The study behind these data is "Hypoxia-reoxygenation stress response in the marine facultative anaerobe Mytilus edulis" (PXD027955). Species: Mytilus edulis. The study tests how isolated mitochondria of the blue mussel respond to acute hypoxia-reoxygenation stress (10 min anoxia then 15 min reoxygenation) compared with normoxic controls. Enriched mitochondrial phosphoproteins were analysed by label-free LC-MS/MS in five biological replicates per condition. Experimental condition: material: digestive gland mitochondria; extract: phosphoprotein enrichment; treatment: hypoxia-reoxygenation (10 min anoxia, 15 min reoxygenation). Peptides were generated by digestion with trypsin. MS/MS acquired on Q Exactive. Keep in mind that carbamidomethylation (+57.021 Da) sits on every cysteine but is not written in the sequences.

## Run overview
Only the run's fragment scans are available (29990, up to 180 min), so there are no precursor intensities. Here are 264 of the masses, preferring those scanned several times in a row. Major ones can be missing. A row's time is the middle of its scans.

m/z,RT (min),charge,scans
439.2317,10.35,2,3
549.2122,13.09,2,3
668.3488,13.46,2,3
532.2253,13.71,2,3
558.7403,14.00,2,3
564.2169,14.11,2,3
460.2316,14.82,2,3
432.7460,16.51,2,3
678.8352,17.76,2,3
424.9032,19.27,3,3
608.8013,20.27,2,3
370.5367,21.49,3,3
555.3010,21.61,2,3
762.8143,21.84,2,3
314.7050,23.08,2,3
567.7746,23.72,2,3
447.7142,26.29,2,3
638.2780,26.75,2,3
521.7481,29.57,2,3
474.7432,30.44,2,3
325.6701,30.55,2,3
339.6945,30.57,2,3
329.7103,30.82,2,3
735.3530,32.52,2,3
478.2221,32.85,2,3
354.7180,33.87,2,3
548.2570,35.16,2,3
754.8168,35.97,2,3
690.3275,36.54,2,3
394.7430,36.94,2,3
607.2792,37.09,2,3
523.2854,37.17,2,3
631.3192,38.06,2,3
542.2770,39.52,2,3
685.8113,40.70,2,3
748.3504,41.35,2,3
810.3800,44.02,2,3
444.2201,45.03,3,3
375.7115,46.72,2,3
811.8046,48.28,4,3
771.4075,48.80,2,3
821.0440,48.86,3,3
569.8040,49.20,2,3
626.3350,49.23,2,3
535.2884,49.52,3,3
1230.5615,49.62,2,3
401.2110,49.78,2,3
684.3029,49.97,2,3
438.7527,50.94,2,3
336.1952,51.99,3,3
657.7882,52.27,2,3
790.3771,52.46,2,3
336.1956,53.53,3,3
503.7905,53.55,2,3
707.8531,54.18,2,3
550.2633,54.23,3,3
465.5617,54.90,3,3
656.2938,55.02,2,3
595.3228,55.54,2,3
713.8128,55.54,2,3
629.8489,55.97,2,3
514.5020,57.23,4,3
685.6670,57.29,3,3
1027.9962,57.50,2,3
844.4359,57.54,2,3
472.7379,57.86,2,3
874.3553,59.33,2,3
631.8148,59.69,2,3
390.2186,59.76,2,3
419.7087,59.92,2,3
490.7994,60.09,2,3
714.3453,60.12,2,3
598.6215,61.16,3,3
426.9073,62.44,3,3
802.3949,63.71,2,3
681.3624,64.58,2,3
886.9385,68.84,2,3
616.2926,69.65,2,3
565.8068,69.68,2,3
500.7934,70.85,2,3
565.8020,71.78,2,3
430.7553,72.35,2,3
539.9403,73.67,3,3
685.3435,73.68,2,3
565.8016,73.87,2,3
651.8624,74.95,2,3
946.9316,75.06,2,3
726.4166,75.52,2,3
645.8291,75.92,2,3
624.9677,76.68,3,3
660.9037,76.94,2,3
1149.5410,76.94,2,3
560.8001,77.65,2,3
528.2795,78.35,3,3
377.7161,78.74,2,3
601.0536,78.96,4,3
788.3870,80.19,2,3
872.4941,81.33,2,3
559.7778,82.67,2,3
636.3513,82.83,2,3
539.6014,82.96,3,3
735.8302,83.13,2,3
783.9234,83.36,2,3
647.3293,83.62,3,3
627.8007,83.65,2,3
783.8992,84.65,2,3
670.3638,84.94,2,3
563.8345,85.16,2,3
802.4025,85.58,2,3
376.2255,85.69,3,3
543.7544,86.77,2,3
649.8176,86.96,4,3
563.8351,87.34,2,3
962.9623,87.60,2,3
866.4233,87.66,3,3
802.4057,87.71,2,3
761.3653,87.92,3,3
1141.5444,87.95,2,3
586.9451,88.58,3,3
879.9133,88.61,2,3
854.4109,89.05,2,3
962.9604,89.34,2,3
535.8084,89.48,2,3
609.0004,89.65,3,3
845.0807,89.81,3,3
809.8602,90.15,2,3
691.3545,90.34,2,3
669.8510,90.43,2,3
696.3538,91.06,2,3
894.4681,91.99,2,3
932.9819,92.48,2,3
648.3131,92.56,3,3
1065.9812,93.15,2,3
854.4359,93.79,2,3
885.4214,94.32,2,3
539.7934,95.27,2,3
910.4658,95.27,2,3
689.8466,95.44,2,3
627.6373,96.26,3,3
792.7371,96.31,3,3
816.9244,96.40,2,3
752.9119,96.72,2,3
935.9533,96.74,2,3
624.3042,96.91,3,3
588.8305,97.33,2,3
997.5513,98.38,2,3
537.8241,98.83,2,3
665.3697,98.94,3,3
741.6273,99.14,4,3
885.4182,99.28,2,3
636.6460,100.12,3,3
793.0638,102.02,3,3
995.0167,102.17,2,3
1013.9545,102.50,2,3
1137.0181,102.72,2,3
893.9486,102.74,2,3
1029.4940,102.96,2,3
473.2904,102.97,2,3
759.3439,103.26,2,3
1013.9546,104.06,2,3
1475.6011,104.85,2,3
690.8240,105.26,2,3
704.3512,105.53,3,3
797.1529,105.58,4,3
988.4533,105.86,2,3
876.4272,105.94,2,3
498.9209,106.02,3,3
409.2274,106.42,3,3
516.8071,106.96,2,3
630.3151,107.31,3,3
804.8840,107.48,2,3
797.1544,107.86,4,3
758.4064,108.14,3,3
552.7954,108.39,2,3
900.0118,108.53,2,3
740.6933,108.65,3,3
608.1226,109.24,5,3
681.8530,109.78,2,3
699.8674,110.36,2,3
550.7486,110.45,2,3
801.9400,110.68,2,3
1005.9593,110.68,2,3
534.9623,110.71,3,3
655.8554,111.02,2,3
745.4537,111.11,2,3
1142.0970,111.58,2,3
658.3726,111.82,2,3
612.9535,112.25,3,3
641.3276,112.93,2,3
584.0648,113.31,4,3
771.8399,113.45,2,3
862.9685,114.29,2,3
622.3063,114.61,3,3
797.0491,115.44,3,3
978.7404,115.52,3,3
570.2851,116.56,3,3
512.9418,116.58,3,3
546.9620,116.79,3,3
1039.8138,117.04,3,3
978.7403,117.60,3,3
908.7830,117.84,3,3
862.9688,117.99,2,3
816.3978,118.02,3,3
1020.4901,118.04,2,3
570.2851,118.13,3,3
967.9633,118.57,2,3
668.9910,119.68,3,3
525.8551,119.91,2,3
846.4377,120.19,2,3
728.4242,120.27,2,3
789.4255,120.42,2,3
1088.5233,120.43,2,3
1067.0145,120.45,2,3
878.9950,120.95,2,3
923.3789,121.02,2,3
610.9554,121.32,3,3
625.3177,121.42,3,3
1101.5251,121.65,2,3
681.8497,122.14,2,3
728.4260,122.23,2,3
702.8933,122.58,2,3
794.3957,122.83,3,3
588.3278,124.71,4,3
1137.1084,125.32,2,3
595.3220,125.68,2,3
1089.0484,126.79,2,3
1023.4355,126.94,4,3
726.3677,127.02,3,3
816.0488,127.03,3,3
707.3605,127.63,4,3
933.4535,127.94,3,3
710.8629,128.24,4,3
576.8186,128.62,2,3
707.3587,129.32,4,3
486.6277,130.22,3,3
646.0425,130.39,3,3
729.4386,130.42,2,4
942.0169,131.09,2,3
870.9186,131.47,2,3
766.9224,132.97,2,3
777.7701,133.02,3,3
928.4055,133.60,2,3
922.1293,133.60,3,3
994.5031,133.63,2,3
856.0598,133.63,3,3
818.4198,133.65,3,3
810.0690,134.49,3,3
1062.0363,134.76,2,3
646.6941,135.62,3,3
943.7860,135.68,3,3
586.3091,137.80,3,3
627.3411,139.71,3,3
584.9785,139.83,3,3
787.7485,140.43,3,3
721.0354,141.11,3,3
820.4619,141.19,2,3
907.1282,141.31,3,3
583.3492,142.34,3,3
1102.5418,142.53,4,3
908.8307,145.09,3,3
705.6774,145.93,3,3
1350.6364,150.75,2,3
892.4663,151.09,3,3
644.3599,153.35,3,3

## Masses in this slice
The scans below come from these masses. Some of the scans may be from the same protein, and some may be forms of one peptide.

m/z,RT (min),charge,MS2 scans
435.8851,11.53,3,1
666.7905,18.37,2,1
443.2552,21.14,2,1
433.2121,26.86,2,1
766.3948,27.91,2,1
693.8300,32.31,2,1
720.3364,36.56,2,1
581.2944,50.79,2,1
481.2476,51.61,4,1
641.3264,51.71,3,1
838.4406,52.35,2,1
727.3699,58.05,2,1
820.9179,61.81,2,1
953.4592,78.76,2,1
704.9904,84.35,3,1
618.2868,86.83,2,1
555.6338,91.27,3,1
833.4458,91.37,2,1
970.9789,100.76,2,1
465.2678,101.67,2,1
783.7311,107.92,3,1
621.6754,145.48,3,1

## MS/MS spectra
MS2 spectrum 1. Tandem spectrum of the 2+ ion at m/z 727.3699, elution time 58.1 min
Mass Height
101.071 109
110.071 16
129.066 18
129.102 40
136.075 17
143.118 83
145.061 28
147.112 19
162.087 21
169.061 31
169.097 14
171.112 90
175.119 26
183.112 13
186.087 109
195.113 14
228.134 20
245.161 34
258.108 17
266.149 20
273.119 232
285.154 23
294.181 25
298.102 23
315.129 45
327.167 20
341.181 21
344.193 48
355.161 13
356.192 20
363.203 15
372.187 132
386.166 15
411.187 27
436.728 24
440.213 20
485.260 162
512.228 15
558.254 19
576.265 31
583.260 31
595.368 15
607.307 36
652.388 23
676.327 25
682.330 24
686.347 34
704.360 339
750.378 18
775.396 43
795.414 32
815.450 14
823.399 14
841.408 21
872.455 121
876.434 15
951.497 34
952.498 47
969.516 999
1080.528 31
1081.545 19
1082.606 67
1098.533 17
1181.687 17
What each peak is: 147.112 is y1+; 294.181 is y2+; 607.307 is y5+; 704.360 is y6+; 775.396 is y7+; 872.455 is y8+; 436.728 is y8++; 171.112 is b2+; 228.134 is b3+; 356.192 is b4+; 750.378 is b8+; 129.102 is y1-H2O+; 686.347 is y6-H2O+; 951.497 is y9-H2O+; 1080.528 is y10-H2O+; 143.118 is a2+; 169.097 is internal-PA; 186.087 is internal-GQ; 195.113 is internal-PP; 258.108 is internal-QE; 266.149 is internal-PPA; 285.154 is internal-VGQ; 315.129 is internal-GQE; 355.161 is internal-QEP; 363.203 is internal-PPAP; 411.187 is internal-PPSE; 558.254 is internal-PPSEF; 101.071 is imm. Q
Sequence: AVGQEPPAPPSEFK
Estimated confidence: 99%
Lower-ranked matches: none
Source protein: Transglutaminase-like domain-containing protein (MEDL_2369, A0A8S3PUC9)

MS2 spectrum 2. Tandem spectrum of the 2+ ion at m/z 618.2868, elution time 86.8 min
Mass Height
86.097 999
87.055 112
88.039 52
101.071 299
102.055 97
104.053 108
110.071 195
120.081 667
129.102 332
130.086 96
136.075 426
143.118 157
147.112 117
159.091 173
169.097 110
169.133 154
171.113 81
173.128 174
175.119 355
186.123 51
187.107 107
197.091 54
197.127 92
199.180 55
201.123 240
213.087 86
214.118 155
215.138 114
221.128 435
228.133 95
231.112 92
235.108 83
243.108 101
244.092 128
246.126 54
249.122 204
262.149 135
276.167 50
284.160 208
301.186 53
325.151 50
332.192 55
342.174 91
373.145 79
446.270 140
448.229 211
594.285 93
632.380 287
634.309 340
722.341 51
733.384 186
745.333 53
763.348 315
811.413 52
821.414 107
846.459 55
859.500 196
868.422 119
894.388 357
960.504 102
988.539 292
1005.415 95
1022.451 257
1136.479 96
What each peak is: 175.119 is y1+; 262.149 is y2+; 448.229 is y3+; 634.309 is y4+; 763.348 is y5+; 894.388 is y6+; 1022.451 is y7+; 1136.479 is y8+; 214.118 is b2+; 342.174 is b3+; 745.333 is y5-H2O+; 1005.415 is y7-NH3+; 197.091 is b2-NH3+; 325.151 is b3-NH3+; 186.123 is a2+; 87.055 is imm. N; 101.071 is imm. Q; 102.055 is imm. E; 104.053 is imm. M; 159.091 is imm. W
Sequence: VNQMEWWSR
Estimated confidence: 99%
Lower-ranked matches: none
Source protein: Nuclear migration protein nudC (MEDL_232, A0A8S3PMK0)

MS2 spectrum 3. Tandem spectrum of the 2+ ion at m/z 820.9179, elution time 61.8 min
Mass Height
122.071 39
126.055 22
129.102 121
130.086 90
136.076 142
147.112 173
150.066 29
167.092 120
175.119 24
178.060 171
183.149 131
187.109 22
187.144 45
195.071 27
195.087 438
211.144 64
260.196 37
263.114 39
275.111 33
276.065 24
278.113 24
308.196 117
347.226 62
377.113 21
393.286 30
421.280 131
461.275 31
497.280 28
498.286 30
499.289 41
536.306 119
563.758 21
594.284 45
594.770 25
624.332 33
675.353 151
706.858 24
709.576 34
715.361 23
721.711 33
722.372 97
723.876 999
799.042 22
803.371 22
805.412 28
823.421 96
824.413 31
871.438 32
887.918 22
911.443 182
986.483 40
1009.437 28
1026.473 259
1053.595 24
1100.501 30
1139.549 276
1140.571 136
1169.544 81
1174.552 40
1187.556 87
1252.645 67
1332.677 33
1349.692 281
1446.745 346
What each peak is: 147.112 is y1+; 260.196 is y2+; 347.226 is y3+; 461.275 is y4+; 624.332 is y5+; 911.443 is y8+; 1026.473 is y9+; 1139.549 is y10+; 1252.645 is y11+; 1349.692 is y12+; 675.353 is y12++; 1446.745 is y13+; 723.876 is y13++; 195.087 is b2+; 129.102 is y1-H2O+; 130.086 is y1-NH3+; 1009.437 is y9-NH3+; 1332.677 is y12-NH3+; 715.361 is y13-NH3++; 167.092 is a2+; 183.149 is internal-PI-CO; 211.144 is internal-PI; 278.113 is internal-YN; 308.196 is internal-PPI; 421.280 is internal-PPII; 536.306 is internal-PPIID; 136.076 is imm. Y
Sequence: GHPPIIDGETYNSIK
Estimated confidence: 99%
Lower-ranked matches: none
Source protein: Nuclear migration protein nudC (MEDL_232, A0A8S3PMK0)

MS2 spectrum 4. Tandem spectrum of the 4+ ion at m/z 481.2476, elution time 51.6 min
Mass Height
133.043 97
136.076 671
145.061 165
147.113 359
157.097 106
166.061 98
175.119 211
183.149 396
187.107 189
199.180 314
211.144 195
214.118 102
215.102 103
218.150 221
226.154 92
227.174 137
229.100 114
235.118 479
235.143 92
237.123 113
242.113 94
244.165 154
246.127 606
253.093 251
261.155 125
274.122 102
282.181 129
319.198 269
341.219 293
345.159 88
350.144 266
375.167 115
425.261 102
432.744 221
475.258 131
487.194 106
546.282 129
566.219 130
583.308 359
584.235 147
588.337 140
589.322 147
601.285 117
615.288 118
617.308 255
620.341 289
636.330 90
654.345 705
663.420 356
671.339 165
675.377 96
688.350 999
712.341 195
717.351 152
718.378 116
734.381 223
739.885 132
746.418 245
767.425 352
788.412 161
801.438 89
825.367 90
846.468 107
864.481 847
What each peak is: 147.113 is y1+; 218.150 is y2+; 319.198 is y3+; 583.308 is y5+; 654.345 is y6+; 767.425 is y7+; 864.481 is y8+; 432.744 is y8++; 739.885 is y13++; 788.412 is y14++; 145.061 is b2+; 636.330 is y6-H2O+; 846.468 is y8-H2O+; 712.341 is b14-NH3++; 282.181 is internal-PLA; 350.144 is internal-PHD; 487.194 is internal-HDSF; 136.076 is imm. Y
Sequence: SGTTPHDSFKPLATYTAK
Estimated confidence: 99%
Lower-ranked matches: none
Source protein: Uncharacterized protein (MEDL_20850, A0A8S3RHM0)

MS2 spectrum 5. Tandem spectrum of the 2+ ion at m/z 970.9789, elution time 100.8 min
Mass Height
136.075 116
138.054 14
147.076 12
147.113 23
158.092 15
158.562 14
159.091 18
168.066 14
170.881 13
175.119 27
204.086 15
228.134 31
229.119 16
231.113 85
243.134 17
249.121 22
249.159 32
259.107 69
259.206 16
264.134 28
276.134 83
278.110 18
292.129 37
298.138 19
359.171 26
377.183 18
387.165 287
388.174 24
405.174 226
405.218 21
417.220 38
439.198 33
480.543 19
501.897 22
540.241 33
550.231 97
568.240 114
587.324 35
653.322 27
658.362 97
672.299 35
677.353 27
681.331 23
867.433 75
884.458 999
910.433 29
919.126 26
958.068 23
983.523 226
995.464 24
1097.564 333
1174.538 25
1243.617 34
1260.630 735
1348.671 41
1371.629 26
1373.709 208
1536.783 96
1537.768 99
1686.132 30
What each peak is: 175.119 is y1+; 417.220 is y3+; 587.324 is y5+; 658.362 is y6+; 884.458 is y8+; 983.523 is y9+; 1097.564 is y10+; 1260.630 is y11+; 1373.709 is y12+; 1536.783 is y13+; 405.174 is b3+; 568.240 is b4+; 158.092 is y1-NH3+; 867.433 is y8-NH3+; 259.107 is b2-H2O+; 387.165 is b3-H2O+; 550.231 is b4-H2O+; 249.121 is a2+; 377.183 is a3+; 540.241 is a4+; 228.134 is internal-VQ; 264.134 is internal-QY-CO; 276.134 is internal-FQ; 292.129 is internal-QY; 298.138 is internal-PEA; 439.198 is internal-FQY; 136.075 is imm. Y
Sequence: EFQYIYNVPEAAVQNR
Estimated confidence: 99%
Lower-ranked matches: none
Source protein: Uncharacterized protein (MEDL_31903, A0A8S3SAZ6)

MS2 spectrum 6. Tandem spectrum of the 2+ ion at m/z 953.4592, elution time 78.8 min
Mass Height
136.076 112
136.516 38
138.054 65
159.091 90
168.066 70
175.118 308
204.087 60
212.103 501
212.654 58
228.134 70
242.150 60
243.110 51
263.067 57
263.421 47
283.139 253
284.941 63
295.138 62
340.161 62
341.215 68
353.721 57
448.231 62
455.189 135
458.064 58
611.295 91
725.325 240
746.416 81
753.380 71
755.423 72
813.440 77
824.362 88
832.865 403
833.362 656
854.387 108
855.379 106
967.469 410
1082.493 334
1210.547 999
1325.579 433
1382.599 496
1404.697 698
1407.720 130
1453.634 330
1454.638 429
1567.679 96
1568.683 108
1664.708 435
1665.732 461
What each peak is: 175.118 is y1+; 448.231 is y3+; 611.295 is y4+; 854.387 is y6+; 967.469 is y7+; 1082.493 is y8+; 1210.547 is y10+; 1325.579 is y11+; 1382.599 is y12+; 1453.634 is y13+; 1567.679 is y14+; 1664.708 is y15+; 832.865 is y15++; 753.380 is b8+; 824.362 is y15-NH3++; 212.103 is internal-PN; 243.110 is internal-NAG; 283.139 is internal-PNA; 340.161 is internal-PNAG; 455.189 is internal-PNAGN(+0.98); 136.076 is imm. Y; 159.091 is imm. W; 833.362 is y15++ isotope; 1454.638 is y13+ isotope; 1568.683 is y14+ isotope
Sequence: LKPNAGN(+0.98)GADLENYSWR
Estimated confidence: 99%
Lower-ranked matches: none
Source protein: Nuclear migration protein nudC (MEDL_232, A0A8S3PMK0)

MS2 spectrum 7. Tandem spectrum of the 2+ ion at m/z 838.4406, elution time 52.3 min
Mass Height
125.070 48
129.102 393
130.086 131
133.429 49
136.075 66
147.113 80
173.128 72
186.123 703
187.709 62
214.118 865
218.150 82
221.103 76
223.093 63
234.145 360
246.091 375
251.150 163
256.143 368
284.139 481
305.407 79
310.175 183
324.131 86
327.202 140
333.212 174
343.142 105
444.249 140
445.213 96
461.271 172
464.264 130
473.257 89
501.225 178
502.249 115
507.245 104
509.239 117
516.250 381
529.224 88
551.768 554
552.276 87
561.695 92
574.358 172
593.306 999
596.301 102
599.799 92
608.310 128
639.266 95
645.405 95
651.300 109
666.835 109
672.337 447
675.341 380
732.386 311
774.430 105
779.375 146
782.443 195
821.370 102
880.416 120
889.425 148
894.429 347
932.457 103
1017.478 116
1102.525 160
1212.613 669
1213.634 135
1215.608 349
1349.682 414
What each peak is: 147.113 is y1+; 234.145 is y2+; 333.212 is y3+; 461.271 is y4+; 574.358 is y5+; 782.443 is y7+; 1212.613 is y11+; 1349.682 is y12+; 675.341 is y12++; 214.118 is b2+; 327.202 is b3+; 464.264 is b4+; 894.429 is b8+; 516.250 is b9++; 1102.525 is b10+; 551.768 is b10++; 1215.608 is b11+; 608.310 is b11++; 672.337 is b12++; 129.102 is y1-H2O+; 130.086 is y1-NH3+; 444.249 is y4-NH3+; 666.835 is y12-NH3++; 310.175 is b3-NH3+; 507.245 is b9-H2O++; 599.799 is b11-NH3++; 186.123 is a2+; 251.150 is internal-LH; 324.131 is internal-DHA
Sequence: NVLHTVDDHAIQVSK
Estimated confidence: 99%
Lower-ranked matches: none
Source protein: Transglutaminase-like domain-containing protein (MEDL_2369, A0A8S3PUC9)

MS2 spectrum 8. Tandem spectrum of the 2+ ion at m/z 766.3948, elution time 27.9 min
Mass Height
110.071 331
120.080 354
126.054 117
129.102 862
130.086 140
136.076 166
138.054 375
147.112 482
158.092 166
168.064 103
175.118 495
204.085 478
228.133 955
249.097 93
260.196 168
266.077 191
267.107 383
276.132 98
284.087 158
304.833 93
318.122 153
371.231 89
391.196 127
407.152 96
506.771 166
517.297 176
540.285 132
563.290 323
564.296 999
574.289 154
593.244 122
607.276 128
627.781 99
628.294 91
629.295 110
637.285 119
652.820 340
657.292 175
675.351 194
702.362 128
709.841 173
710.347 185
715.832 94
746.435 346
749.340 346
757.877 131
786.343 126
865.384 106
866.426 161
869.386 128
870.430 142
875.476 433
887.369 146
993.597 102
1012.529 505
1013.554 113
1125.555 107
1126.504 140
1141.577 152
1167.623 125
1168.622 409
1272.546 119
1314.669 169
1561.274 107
What each peak is: 147.112 is y1+; 260.196 is y2+; 517.297 is y4+; 746.435 is y6+; 875.476 is y7+; 1012.529 is y8+; 506.771 is y8++; 1141.577 is y9+; 652.820 is y10++; 709.841 is y11++; 228.133 is b2+; 391.196 is b3+; 657.292 is b5+; 786.343 is b6+; 887.369 is b7+; 129.102 is y1-H2O+; 130.086 is y1-NH3+; 371.231 is y3-NH3+; 869.386 is b7-H2O+; 1126.504 is b9-H2O+; 627.781 is b10-H2O++; 629.295 is a5+; 757.877 is p-NH3++; 407.152 is internal-NYE; 110.071 is imm. H; 136.076 is imm. Y; 710.347 is y11++ isotope
Sequence: LNYEHETKEQLK
Estimated confidence: 99%
Lower-ranked matches: none
Source protein: Uncharacterized protein (MEDL_20850, A0A8S3RHM0)

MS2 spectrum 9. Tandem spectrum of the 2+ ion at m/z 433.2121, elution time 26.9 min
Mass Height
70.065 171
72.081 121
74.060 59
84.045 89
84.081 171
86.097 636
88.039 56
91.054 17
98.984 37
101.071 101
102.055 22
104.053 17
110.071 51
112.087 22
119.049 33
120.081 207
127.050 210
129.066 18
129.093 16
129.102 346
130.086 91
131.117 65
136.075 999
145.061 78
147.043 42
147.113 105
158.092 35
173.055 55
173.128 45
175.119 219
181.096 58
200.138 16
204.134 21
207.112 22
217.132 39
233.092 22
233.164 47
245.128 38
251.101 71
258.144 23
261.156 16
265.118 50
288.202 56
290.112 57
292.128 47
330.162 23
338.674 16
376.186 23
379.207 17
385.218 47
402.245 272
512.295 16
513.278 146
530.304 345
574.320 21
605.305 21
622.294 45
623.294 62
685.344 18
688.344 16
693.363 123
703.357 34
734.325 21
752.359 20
What each peak is: 175.119 is y1+; 288.202 is y2+; 402.245 is y3+; 530.304 is y4+; 693.363 is y5+; 173.055 is b2+; 158.092 is y1-NH3+; 385.218 is y3-NH3+; 512.295 is y4-H2O+; 513.278 is y4-NH3+; 338.674 is y5-NH3++; 145.061 is a2+; 292.128 is internal-YQ; 84.045 is imm. Q-NH3; 86.097 is imm. L/I; 88.039 is imm. D; 101.071 is imm. Q; 112.087 is imm. R-NH3; 136.075 is imm. Y
Sequence: GDYQNIR
Estimated confidence: 98%
Lower-ranked matches: none
Source protein: MYO1 (MEDL_47296, A0A8S3TTT4)

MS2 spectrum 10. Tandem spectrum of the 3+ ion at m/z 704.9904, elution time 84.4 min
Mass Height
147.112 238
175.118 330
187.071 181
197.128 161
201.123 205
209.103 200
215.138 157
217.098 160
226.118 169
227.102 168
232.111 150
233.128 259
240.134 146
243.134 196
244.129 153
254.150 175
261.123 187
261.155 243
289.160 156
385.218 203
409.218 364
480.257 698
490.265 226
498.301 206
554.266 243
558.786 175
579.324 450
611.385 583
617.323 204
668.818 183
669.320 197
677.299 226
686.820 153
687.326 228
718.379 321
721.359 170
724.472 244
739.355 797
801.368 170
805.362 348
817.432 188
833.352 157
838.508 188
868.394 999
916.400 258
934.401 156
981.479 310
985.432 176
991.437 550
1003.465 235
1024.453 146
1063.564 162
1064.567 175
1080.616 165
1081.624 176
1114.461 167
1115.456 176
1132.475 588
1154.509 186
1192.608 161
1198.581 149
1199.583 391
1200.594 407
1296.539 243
What each peak is: nothing assigned
Sequence: unassigned

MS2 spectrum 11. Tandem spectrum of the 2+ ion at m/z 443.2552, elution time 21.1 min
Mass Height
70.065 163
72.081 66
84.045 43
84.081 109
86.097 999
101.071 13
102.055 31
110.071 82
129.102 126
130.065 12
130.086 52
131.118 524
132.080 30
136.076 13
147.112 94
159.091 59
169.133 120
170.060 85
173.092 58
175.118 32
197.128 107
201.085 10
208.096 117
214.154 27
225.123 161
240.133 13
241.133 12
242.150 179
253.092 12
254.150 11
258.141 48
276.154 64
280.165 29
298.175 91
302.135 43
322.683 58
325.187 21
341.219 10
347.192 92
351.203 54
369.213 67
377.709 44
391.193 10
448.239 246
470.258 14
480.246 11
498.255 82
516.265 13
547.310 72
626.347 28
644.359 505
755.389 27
What each peak is: 147.112 is y1+; 276.154 is y2+; 347.192 is y3+; 448.239 is y4+; 547.310 is y5+; 644.359 is y6+; 322.683 is y6++; 242.150 is b2+; 129.102 is y1-H2O+; 130.086 is y1-NH3+; 258.141 is y2-H2O+; 626.347 is y6-H2O+; 755.389 is y7-NH3+; 377.709 is y7-H2O++; 225.123 is b2-NH3+; 214.154 is a2+; 169.133 is internal-PV-CO; 173.092 is internal-TA; 197.128 is internal-PV; 201.085 is internal-AE; 280.165 is internal-PVT-H2O; 298.175 is internal-PVT; 302.135 is internal-TAE; 325.187 is internal-QPV; 369.213 is internal-PVTA; 498.255 is internal-PVTAE; 70.065 is imm. P; 72.081 is imm. V; 84.045 is imm. E-H2O; 84.081 is imm. K-NH3; 86.097 is imm. L/I; 101.071 is imm. Q; 102.055 is imm. E
Sequence: LQPVTAEK
Estimated confidence: 99%
Lower-ranked matches: none
Source protein: Transglutaminase-like domain-containing protein (MEDL_2369, A0A8S3PUC9)

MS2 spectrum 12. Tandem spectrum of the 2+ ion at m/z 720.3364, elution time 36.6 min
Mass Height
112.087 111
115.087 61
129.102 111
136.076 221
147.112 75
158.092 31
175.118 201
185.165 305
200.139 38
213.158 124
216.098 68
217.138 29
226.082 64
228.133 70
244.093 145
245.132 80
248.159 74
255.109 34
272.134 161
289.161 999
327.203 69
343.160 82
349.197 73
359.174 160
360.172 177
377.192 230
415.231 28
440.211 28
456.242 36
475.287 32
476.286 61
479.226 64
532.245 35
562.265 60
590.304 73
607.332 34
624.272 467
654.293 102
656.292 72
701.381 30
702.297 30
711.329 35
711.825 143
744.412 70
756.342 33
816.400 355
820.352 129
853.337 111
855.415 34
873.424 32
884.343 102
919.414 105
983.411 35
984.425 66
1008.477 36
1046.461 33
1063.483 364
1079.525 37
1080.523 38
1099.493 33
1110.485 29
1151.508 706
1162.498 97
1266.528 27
What each peak is: 175.118 is y1+; 289.161 is y2+; 624.272 is y5+; 853.337 is y7+; 1063.483 is y9+; 532.245 is y9++; 377.192 is b3+; 701.381 is b6+; 816.400 is b7+; 873.424 is b8+; 1151.508 is b10+; 158.092 is y1-NH3+; 272.134 is y2-NH3+; 1046.461 is y9-NH3+; 360.172 is b3-NH3+; 456.242 is b4-H2O+; 855.415 is b8-H2O+; 349.197 is a3+; 711.329 is p-H2O++; 711.825 is p-NH3++; 200.139 is internal-LN-CO; 228.133 is internal-LN; 343.160 is internal-LND; 440.211 is internal-PLND; 112.087 is imm. R-NH3; 136.076 is imm. Y
Sequence: YGRPLNDGYDNR
Estimated confidence: 99%
Lower-ranked matches: none
Source protein: Uncharacterized protein (MEDL_20850, A0A8S3RHM0)

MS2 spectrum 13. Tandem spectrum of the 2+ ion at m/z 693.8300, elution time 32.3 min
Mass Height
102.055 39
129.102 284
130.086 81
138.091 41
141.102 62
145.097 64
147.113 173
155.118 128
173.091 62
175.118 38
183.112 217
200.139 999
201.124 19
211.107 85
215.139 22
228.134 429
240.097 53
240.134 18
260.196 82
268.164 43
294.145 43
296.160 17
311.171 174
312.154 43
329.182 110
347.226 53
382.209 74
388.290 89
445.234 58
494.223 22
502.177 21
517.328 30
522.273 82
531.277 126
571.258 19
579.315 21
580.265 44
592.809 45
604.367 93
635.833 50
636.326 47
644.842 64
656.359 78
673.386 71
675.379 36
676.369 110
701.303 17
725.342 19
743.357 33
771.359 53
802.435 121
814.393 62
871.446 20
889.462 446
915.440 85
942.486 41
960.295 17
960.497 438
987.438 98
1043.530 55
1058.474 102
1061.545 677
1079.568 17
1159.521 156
What each peak is: 147.113 is y1+; 260.196 is y2+; 388.290 is y3+; 517.328 is y4+; 604.367 is y5+; 771.359 is y6+; 987.438 is y8+; 494.223 is y8++; 1058.474 is y9+; 1159.521 is y10+; 580.265 is y10++; 228.134 is b2+; 329.182 is b3+; 129.102 is y1-H2O+; 130.086 is y1-NH3+; 673.386 is y6-H3PO4+; 802.435 is y7-H3PO4+; 889.462 is y8-H3PO4+; 445.234 is y8-H3PO4++; 960.497 is y9-H3PO4+; 1061.545 is y10-H3PO4+; 531.277 is y10-H3PO4++; 571.258 is y10-H2O++; 211.107 is b2-NH3+; 311.171 is b3-H2O+; 312.154 is b3-NH3+; 382.209 is b4-H2O+; 200.139 is a2+; 644.842 is p-H3PO4++; 145.097 is internal-TA-CO; 173.091 is internal-TA; 215.139 is internal-LT; 102.055 is imm. E
Sequence: NLTASES(+79.97)SEKIK
Estimated confidence: 95%
Lower-ranked matches: none
Source protein: Bicarbonate transporter-like transmembrane domain-containing protein (MEDL_56138, A0A8S3UN20)

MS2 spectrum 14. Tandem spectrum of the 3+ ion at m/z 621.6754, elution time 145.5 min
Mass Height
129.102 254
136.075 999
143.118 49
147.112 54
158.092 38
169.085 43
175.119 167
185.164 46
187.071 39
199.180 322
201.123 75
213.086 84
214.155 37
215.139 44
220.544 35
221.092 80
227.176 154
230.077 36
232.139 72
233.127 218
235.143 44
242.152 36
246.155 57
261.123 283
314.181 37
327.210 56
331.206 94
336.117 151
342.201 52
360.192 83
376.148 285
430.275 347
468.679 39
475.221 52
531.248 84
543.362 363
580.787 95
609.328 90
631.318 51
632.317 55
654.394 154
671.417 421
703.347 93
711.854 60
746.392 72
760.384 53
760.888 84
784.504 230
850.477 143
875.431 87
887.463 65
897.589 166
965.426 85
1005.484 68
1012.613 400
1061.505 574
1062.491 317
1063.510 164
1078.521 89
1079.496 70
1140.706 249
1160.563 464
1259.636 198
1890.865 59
What each peak is: 175.119 is y1+; 232.139 is y2+; 331.206 is y3+; 430.275 is y4+; 543.362 is y5+; 671.417 is y6+; 784.504 is y7+; 897.589 is y8+; 1012.613 is y9+; 1140.706 is y10+; 221.092 is b2+; 336.117 is b3+; 965.426 is b9+; 158.092 is y1-NH3+; 314.181 is y3-NH3+; 654.394 is y6-NH3+; 531.248 is b10-NH3++; 187.071 is internal-DA; 199.180 is internal-II-CO; 227.176 is internal-II; 342.201 is internal-DII; 136.075 is imm. Y
Sequence: YGDATDVKDIIQLVVGR selected as M+1
Estimated confidence: 99%
Lower-ranked matches: none
Source protein: non-specific protein-tyrosine kinase (MEDL_32141, A0A8S3SKQ3)

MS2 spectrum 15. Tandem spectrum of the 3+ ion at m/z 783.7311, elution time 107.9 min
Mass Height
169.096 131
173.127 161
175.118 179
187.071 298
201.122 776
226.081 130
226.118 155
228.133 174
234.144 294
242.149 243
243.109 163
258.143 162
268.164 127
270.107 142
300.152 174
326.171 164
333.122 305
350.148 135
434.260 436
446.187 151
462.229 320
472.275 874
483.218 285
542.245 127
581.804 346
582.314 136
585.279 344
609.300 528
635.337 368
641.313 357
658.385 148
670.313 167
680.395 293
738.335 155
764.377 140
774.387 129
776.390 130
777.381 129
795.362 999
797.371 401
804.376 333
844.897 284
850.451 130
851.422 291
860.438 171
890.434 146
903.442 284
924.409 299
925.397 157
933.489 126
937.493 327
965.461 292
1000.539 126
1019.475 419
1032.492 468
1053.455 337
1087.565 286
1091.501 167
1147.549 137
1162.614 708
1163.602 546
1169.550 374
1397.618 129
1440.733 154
What each peak is: 234.144 is y2+; 434.260 is y4+; 680.395 is y6+; 937.493 is y8+; 1162.614 is y10+; 581.804 is y10++; 187.071 is b2+; 300.152 is b3+; 670.313 is b6+; 774.387 is y14-H2O++; 1169.550 is b11-NH3+; 777.381 is p-H2O+++; 483.218 is internal-PQQE
Sequence: DALQNQLNSTTPQQEFVSLSK selected as M+1
Estimated confidence: 85%
Lower-ranked matches: none
Source protein: Liprin-alpha-3,Liprin-alpha-1,Kazrin,Liprin-alpha -2,Liprin-alpha,Liprin-alpha-4 (MEDL_61073, A0A8S3UUT9)

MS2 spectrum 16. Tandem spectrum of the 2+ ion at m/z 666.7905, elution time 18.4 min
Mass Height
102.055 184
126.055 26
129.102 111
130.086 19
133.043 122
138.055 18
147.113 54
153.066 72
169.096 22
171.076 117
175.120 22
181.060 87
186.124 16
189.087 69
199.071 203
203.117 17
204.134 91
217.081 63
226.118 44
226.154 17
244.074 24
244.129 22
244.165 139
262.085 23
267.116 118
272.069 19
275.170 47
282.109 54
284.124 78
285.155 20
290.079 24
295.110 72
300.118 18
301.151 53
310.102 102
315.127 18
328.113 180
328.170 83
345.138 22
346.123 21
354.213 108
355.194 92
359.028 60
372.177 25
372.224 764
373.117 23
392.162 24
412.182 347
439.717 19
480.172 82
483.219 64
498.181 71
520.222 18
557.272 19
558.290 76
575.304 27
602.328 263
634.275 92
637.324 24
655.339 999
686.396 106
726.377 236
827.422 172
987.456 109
What each peak is: 147.113 is y1+; 244.165 is y2+; 372.224 is y3+; 558.290 is y5+; 655.339 is y6+; 328.170 is y6++; 726.377 is y7+; 827.422 is y8+; 987.456 is y9+; 217.081 is b2+; 346.123 is b3+; 129.102 is y1-H2O+; 130.086 is y1-NH3+; 226.154 is y2-H2O+; 354.213 is y3-H2O+; 355.194 is y3-NH3+; 637.324 is y6-H2O+; 199.071 is b2-H2O+; 328.113 is b3-H2O+; 102.055 is a1+; 189.087 is a2+; 169.096 is internal-AP; 226.118 is internal-QP; 244.074 is internal-CT-H2O; 262.085 is internal-CT; 272.069 is internal-EC-H2O; 284.124 is internal-PGE; 290.079 is internal-EC; 315.127 is internal-GEQ; 412.182 is internal-PGEQ; 133.043 is imm. C(cam)
Sequence: ESECTAPGEQPK
Estimated confidence: 99%
Lower-ranked matches: none
Source protein: Bicarbonate transporter-like transmembrane domain-containing protein (MEDL_56138, A0A8S3UN20)

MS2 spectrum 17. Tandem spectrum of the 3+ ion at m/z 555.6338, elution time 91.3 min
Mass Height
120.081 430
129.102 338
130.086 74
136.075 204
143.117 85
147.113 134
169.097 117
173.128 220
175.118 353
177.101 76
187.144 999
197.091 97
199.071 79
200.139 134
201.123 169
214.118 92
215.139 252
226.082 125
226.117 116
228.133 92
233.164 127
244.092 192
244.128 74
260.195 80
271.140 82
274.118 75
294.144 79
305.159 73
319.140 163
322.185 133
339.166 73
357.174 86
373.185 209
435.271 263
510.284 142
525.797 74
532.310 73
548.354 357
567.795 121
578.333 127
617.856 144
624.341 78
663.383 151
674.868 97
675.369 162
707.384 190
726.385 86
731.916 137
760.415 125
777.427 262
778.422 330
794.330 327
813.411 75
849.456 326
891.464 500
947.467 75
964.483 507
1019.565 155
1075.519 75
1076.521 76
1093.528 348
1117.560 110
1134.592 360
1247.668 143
What each peak is: 175.118 is y1+; 322.185 is y2+; 435.271 is y3+; 548.354 is y4+; 663.383 is y5+; 777.427 is y6+; 891.464 is y7+; 1019.565 is y8+; 510.284 is y8++; 1134.592 is y9+; 567.795 is y9++; 1247.668 is y10+; 624.341 is y10++; 726.385 is y12++; 214.118 is b2+; 271.140 is b3+; 305.159 is y2-NH3+; 1117.560 is y9-NH3+; 197.091 is b2-NH3+; 319.140 is internal-NGF; 120.081 is imm. F
Sequence: VNGFIDKNNDLLFR
Estimated confidence: 90%
Lower-ranked matches: none
Source protein: MYO1 (MEDL_47296, A0A8S3TTT4)

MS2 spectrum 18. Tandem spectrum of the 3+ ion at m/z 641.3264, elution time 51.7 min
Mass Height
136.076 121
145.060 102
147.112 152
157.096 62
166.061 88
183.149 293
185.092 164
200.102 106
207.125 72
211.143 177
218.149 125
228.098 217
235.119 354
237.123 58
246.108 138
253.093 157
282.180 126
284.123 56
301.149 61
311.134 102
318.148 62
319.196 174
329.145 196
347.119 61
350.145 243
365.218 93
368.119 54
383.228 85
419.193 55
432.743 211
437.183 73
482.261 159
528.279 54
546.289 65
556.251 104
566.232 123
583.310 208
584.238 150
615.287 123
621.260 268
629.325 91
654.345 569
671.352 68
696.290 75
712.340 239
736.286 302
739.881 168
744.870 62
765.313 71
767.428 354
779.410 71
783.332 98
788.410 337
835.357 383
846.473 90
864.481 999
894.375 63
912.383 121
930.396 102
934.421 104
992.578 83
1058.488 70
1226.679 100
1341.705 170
Same neutral mass as scan 4, at another charge and at about the same time. Shared peaks include scan 4's y3+, y5+, y6+, y7+, y8+, y8++, y13++ and y14++.
What each peak is: 147.112 is y1+; 218.149 is y2+; 319.196 is y3+; 482.261 is y4+; 583.310 is y5+; 654.345 is y6+; 767.428 is y7+; 864.481 is y8+; 432.743 is y8++; 992.578 is y9+; 1226.679 is y11+; 1341.705 is y12+; 671.352 is y12++; 739.881 is y13++; 788.410 is y14++; 145.060 is b2+; 246.108 is b3+; 696.290 is b7+; 783.332 is b8+; 930.396 is b9+; 1058.488 is b10+; 846.473 is y8-H2O+; 779.410 is y14-H2O++; 228.098 is b3-H2O+; 329.145 is b4-H2O+; 765.313 is b8-H2O+; 912.383 is b9-H2O+; 712.340 is b14-NH3++; 183.149 is internal-PL-CO; 207.125 is internal-PH-CO; 211.143 is internal-PL; 235.119 is internal-PH; 253.093 is internal-HD; 282.180 is internal-PLA; 350.145 is internal-PHD; 383.228 is internal-PLAT; 546.289 is internal-PLATY; 136.076 is imm. Y
Sequence: SGTTPHDSFKPLATYTAK
Estimated confidence: 99%
Lower-ranked matches: none
Source protein: Uncharacterized protein (MEDL_20850, A0A8S3RHM0)

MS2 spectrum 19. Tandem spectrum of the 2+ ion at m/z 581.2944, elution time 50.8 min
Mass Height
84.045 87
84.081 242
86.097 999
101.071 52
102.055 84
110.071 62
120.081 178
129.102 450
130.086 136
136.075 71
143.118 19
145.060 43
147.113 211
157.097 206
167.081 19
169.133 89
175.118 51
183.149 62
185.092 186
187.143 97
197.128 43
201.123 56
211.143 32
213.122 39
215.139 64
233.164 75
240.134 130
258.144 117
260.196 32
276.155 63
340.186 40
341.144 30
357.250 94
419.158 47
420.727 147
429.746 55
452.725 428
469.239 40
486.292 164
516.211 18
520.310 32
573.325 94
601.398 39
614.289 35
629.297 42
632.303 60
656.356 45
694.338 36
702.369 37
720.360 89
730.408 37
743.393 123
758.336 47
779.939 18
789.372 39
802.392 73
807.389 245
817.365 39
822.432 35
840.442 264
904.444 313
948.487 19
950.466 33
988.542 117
What each peak is: 147.113 is y1+; 276.155 is y2+; 486.292 is y4+; 573.325 is y5+; 720.360 is y6+; 807.389 is y7+; 904.444 is y8+; 452.725 is y8++; 145.060 is b2+; 258.144 is b3+; 129.102 is y1-H2O+; 130.086 is y1-NH3+; 656.356 is y6-CH4SO+; 743.393 is y7-CH4SO+; 789.372 is y7-H2O+; 840.442 is y8-CH4SO+; 420.727 is y8-CH4SO++; 240.134 is b3-H2O+; 822.432 is b9-CH4SO+; 157.097 is internal-PS-CO; 167.081 is internal-PS-H2O; 183.149 is internal-LP-CO; 185.092 is internal-PS; 211.143 is internal-LP; 340.186 is internal-PLE; 419.158 is internal-PSM(+15.99)S; 516.211 is internal-PSM(+15.99)SP; 629.297 is internal-PSM(+15.99)SPL; 84.045 is imm. E-H2O; 84.081 is imm. K-NH3; 86.097 is imm. L/I; 102.055 is imm. E
Sequence: SGLPSM(+15.99)SPLEK
Estimated confidence: 99%
Lower-ranked matches: none
Source protein: MYO1 (MEDL_47296, A0A8S3TTT4)

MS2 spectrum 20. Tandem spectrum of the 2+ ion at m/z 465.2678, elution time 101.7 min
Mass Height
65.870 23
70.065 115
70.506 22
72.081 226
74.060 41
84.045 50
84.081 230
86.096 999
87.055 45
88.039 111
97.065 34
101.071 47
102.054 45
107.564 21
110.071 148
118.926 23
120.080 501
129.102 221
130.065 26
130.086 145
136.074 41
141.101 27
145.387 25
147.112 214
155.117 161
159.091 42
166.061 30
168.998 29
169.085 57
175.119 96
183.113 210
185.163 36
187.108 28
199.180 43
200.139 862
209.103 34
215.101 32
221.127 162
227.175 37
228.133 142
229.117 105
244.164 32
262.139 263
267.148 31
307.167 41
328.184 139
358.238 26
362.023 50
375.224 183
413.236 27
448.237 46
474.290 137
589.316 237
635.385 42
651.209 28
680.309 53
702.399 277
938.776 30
What each peak is: 147.112 is y1+; 262.139 is y2+; 375.224 is y3+; 474.290 is y4+; 589.316 is y5+; 702.399 is y6+; 228.133 is b2+; 129.102 is y1-H2O+; 130.086 is y1-NH3+; 87.055 is a1+; 200.139 is a2+; 187.108 is internal-DV-CO; 199.180 is internal-LL-CO; 215.101 is internal-DV; 227.175 is internal-LL; 229.117 is internal-LD; 328.184 is internal-LDV; 72.081 is imm. V; 84.081 is imm. K-NH3; 86.096 is imm. L/I; 88.039 is imm. D
Sequence: NLLDVIDK
Estimated confidence: 99%
Lower-ranked matches: none
Source protein: non-specific protein-tyrosine kinase (MEDL_32141, A0A8S3SKQ3)

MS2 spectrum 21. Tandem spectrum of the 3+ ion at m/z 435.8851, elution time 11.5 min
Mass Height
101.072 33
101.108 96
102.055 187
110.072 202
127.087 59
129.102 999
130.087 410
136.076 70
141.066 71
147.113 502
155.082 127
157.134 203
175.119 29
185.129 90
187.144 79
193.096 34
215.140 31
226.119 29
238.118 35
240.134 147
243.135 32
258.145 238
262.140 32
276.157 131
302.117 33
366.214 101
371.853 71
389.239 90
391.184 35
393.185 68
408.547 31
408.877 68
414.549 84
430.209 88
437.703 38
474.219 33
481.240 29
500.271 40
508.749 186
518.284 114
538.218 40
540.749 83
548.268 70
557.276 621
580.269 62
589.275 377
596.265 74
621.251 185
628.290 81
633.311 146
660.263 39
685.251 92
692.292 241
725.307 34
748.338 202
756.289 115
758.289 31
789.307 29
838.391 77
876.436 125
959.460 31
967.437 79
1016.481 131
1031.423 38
What each peak is: 147.113 is y1+; 276.157 is y2+; 389.239 is y3+; 518.284 is y4+; 633.311 is y5+; 748.338 is y6+; 876.436 is y7+; 540.749 is y9++; 589.275 is y10++; 393.185 is y10+++; 430.209 is b4+; 580.269 is b10++; 129.102 is y1-H2O+; 130.087 is y1-NH3+; 258.145 is y2-H2O+; 500.271 is y4-H2O+; 508.749 is y9-CH4SO++; 557.276 is y10-CH4SO++; 366.214 is b4-CH4SO+; 101.108 is a1+; 414.549 is p-CH4SO+++; 302.117 is internal-PGM(+15.99); 660.263 is internal-PGM(+15.99)KDD; 102.055 is imm. E
Sequence: KPGM(+15.99)KDDELEK
Estimated confidence: 99%
Lower-ranked matches: none
Source protein: Transglutaminase-like domain-containing protein (MEDL_2369, A0A8S3PUC9)

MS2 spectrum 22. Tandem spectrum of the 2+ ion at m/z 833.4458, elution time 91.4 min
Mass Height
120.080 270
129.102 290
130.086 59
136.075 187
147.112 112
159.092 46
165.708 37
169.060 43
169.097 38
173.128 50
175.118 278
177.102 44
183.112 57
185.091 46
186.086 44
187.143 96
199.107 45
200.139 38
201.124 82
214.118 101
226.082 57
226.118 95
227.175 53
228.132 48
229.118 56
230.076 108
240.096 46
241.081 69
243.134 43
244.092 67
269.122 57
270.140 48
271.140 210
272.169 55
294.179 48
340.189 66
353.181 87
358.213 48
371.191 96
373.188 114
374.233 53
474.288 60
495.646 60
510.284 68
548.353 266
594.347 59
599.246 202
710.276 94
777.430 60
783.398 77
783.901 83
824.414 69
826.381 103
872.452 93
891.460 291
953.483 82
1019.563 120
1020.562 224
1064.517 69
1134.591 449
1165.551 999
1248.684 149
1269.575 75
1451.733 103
What each peak is: 175.118 is y1+; 548.353 is y4+; 777.430 is y6+; 891.460 is y7+; 1019.563 is y8+; 510.284 is y8++; 1134.591 is y9+; 783.398 is y13++; 214.118 is b2+; 271.140 is b3+; 824.414 is p-NH3++; 120.080 is imm. F; 783.901 is y13++ isotope; 1020.562 is y8+ isotope
Sequence: VNGFIDKNNDLLFR selected as M+1
Estimated confidence: 99%
Lower-ranked matches: none
Source protein: MYO1 (MEDL_47296, A0A8S3TTT4)

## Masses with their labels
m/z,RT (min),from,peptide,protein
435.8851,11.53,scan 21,KPGM(+15.99)KDDELEK,Transglutaminase-like domain-containing protein (A0A8S3PUC9)
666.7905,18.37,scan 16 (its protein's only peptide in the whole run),ESECTAPGEQPK,Bicarbonate transporter-like transmembrane domain-containing protein (A0A8S3UN20) (rests on one peptide)
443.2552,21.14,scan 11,LQPVTAEK,Transglutaminase-like domain-containing protein (A0A8S3PUC9)
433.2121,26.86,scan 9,GDYQNIR,MYO1 (A0A8S3TTT4)
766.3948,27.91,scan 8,LNYEHETKEQLK,Uncharacterized protein (A0A8S3RHM0)
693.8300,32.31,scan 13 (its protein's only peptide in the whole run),NLTASES(+79.97)SEKIK,Bicarbonate transporter-like transmembrane domain-containing protein (A0A8S3UN20) (rests on one peptide)
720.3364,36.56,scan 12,YGRPLNDGYDNR,Uncharacterized protein (A0A8S3RHM0)
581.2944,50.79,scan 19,SGLPSM(+15.99)SPLEK,MYO1 (A0A8S3TTT4)
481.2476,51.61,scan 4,SGTTPHDSFKPLATYTAK,Uncharacterized protein (A0A8S3RHM0)
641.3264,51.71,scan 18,SGTTPHDSFKPLATYTAK,Uncharacterized protein (A0A8S3RHM0)
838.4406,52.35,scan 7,NVLHTVDDHAIQVSK,Transglutaminase-like domain-containing protein (A0A8S3PUC9)
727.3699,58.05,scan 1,AVGQEPPAPPSEFK,Transglutaminase-like domain-containing protein (A0A8S3PUC9)
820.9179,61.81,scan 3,GHPPIIDGETYNSIK,Nuclear migration protein nudC (A0A8S3PMK0)
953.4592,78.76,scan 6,LKPNAGN(+0.98)GADLENYSWR,Nuclear migration protein nudC (A0A8S3PMK0)
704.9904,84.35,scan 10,unassigned,-
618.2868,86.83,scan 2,VNQMEWWSR,Nuclear migration protein nudC (A0A8S3PMK0)
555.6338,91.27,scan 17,VNGFIDKNNDLLFR,MYO1 (A0A8S3TTT4)
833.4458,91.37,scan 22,VNGFIDKNNDLLFR selected as M+1,MYO1 (A0A8S3TTT4)
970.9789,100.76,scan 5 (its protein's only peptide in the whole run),EFQYIYNVPEAAVQNR,Uncharacterized protein (A0A8S3SAZ6) (rests on one peptide)
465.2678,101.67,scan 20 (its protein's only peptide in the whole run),NLLDVIDK,non-specific protein-tyrosine kinase (A0A8S3SKQ3) (rests on one peptide)
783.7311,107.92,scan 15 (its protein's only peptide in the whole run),DALQNQLNSTTPQQEFVSLSK selected as M+1,"Liprin-alpha-3,Liprin-alpha-1,Kazrin,Liprin-alpha -2,Liprin-alpha,Liprin-alpha-4 (A0A8S3UUT9) (rests on one peptide)"
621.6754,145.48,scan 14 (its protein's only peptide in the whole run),YGDATDVKDIIQLVVGR selected as M+1,non-specific protein-tyrosine kinase (A0A8S3SKQ3) (rests on one peptide)

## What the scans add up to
- Scans 1, 7, 11 and 21: 4 peptides of Transglutaminase-like domain-containing protein (MEDL_2369, A0A8S3PUC9). These scans cover residues 408-418, 600-621 and 643-657 of its 868 residues.
- Scans 2, 3 and 6: 3 peptides of Nuclear migration protein nudC (MEDL_232, A0A8S3PMK0). These scans cover residues 161-177, 215-229 and 250-258 of its 333 residues.
- Scans 4, 8, 12 and 18: 3 peptides of Uncharacterized protein (MEDL_20850, A0A8S3RHM0). These scans cover residues 129-158 and 162-173 of its 385 residues.
- Scans 9, 17, 19 and 22: 3 peptides of MYO1 (MEDL_47296, A0A8S3TTT4). These scans cover residues 276-289, 565-575 and 642-648 of its 817 residues.
- Scans 13 and 16: 2 peptides of Bicarbonate transporter-like transmembrane domain-containing protein (MEDL_56138, A0A8S3UN20). These scans cover residues 307-318 and 480-491 of its 493 residues.
- Scans 14 and 20: 2 peptides of non-specific protein-tyrosine kinase (MEDL_32141, A0A8S3SKQ3). These scans cover residues 138-154 and 1206-1213 of its 1219 residues.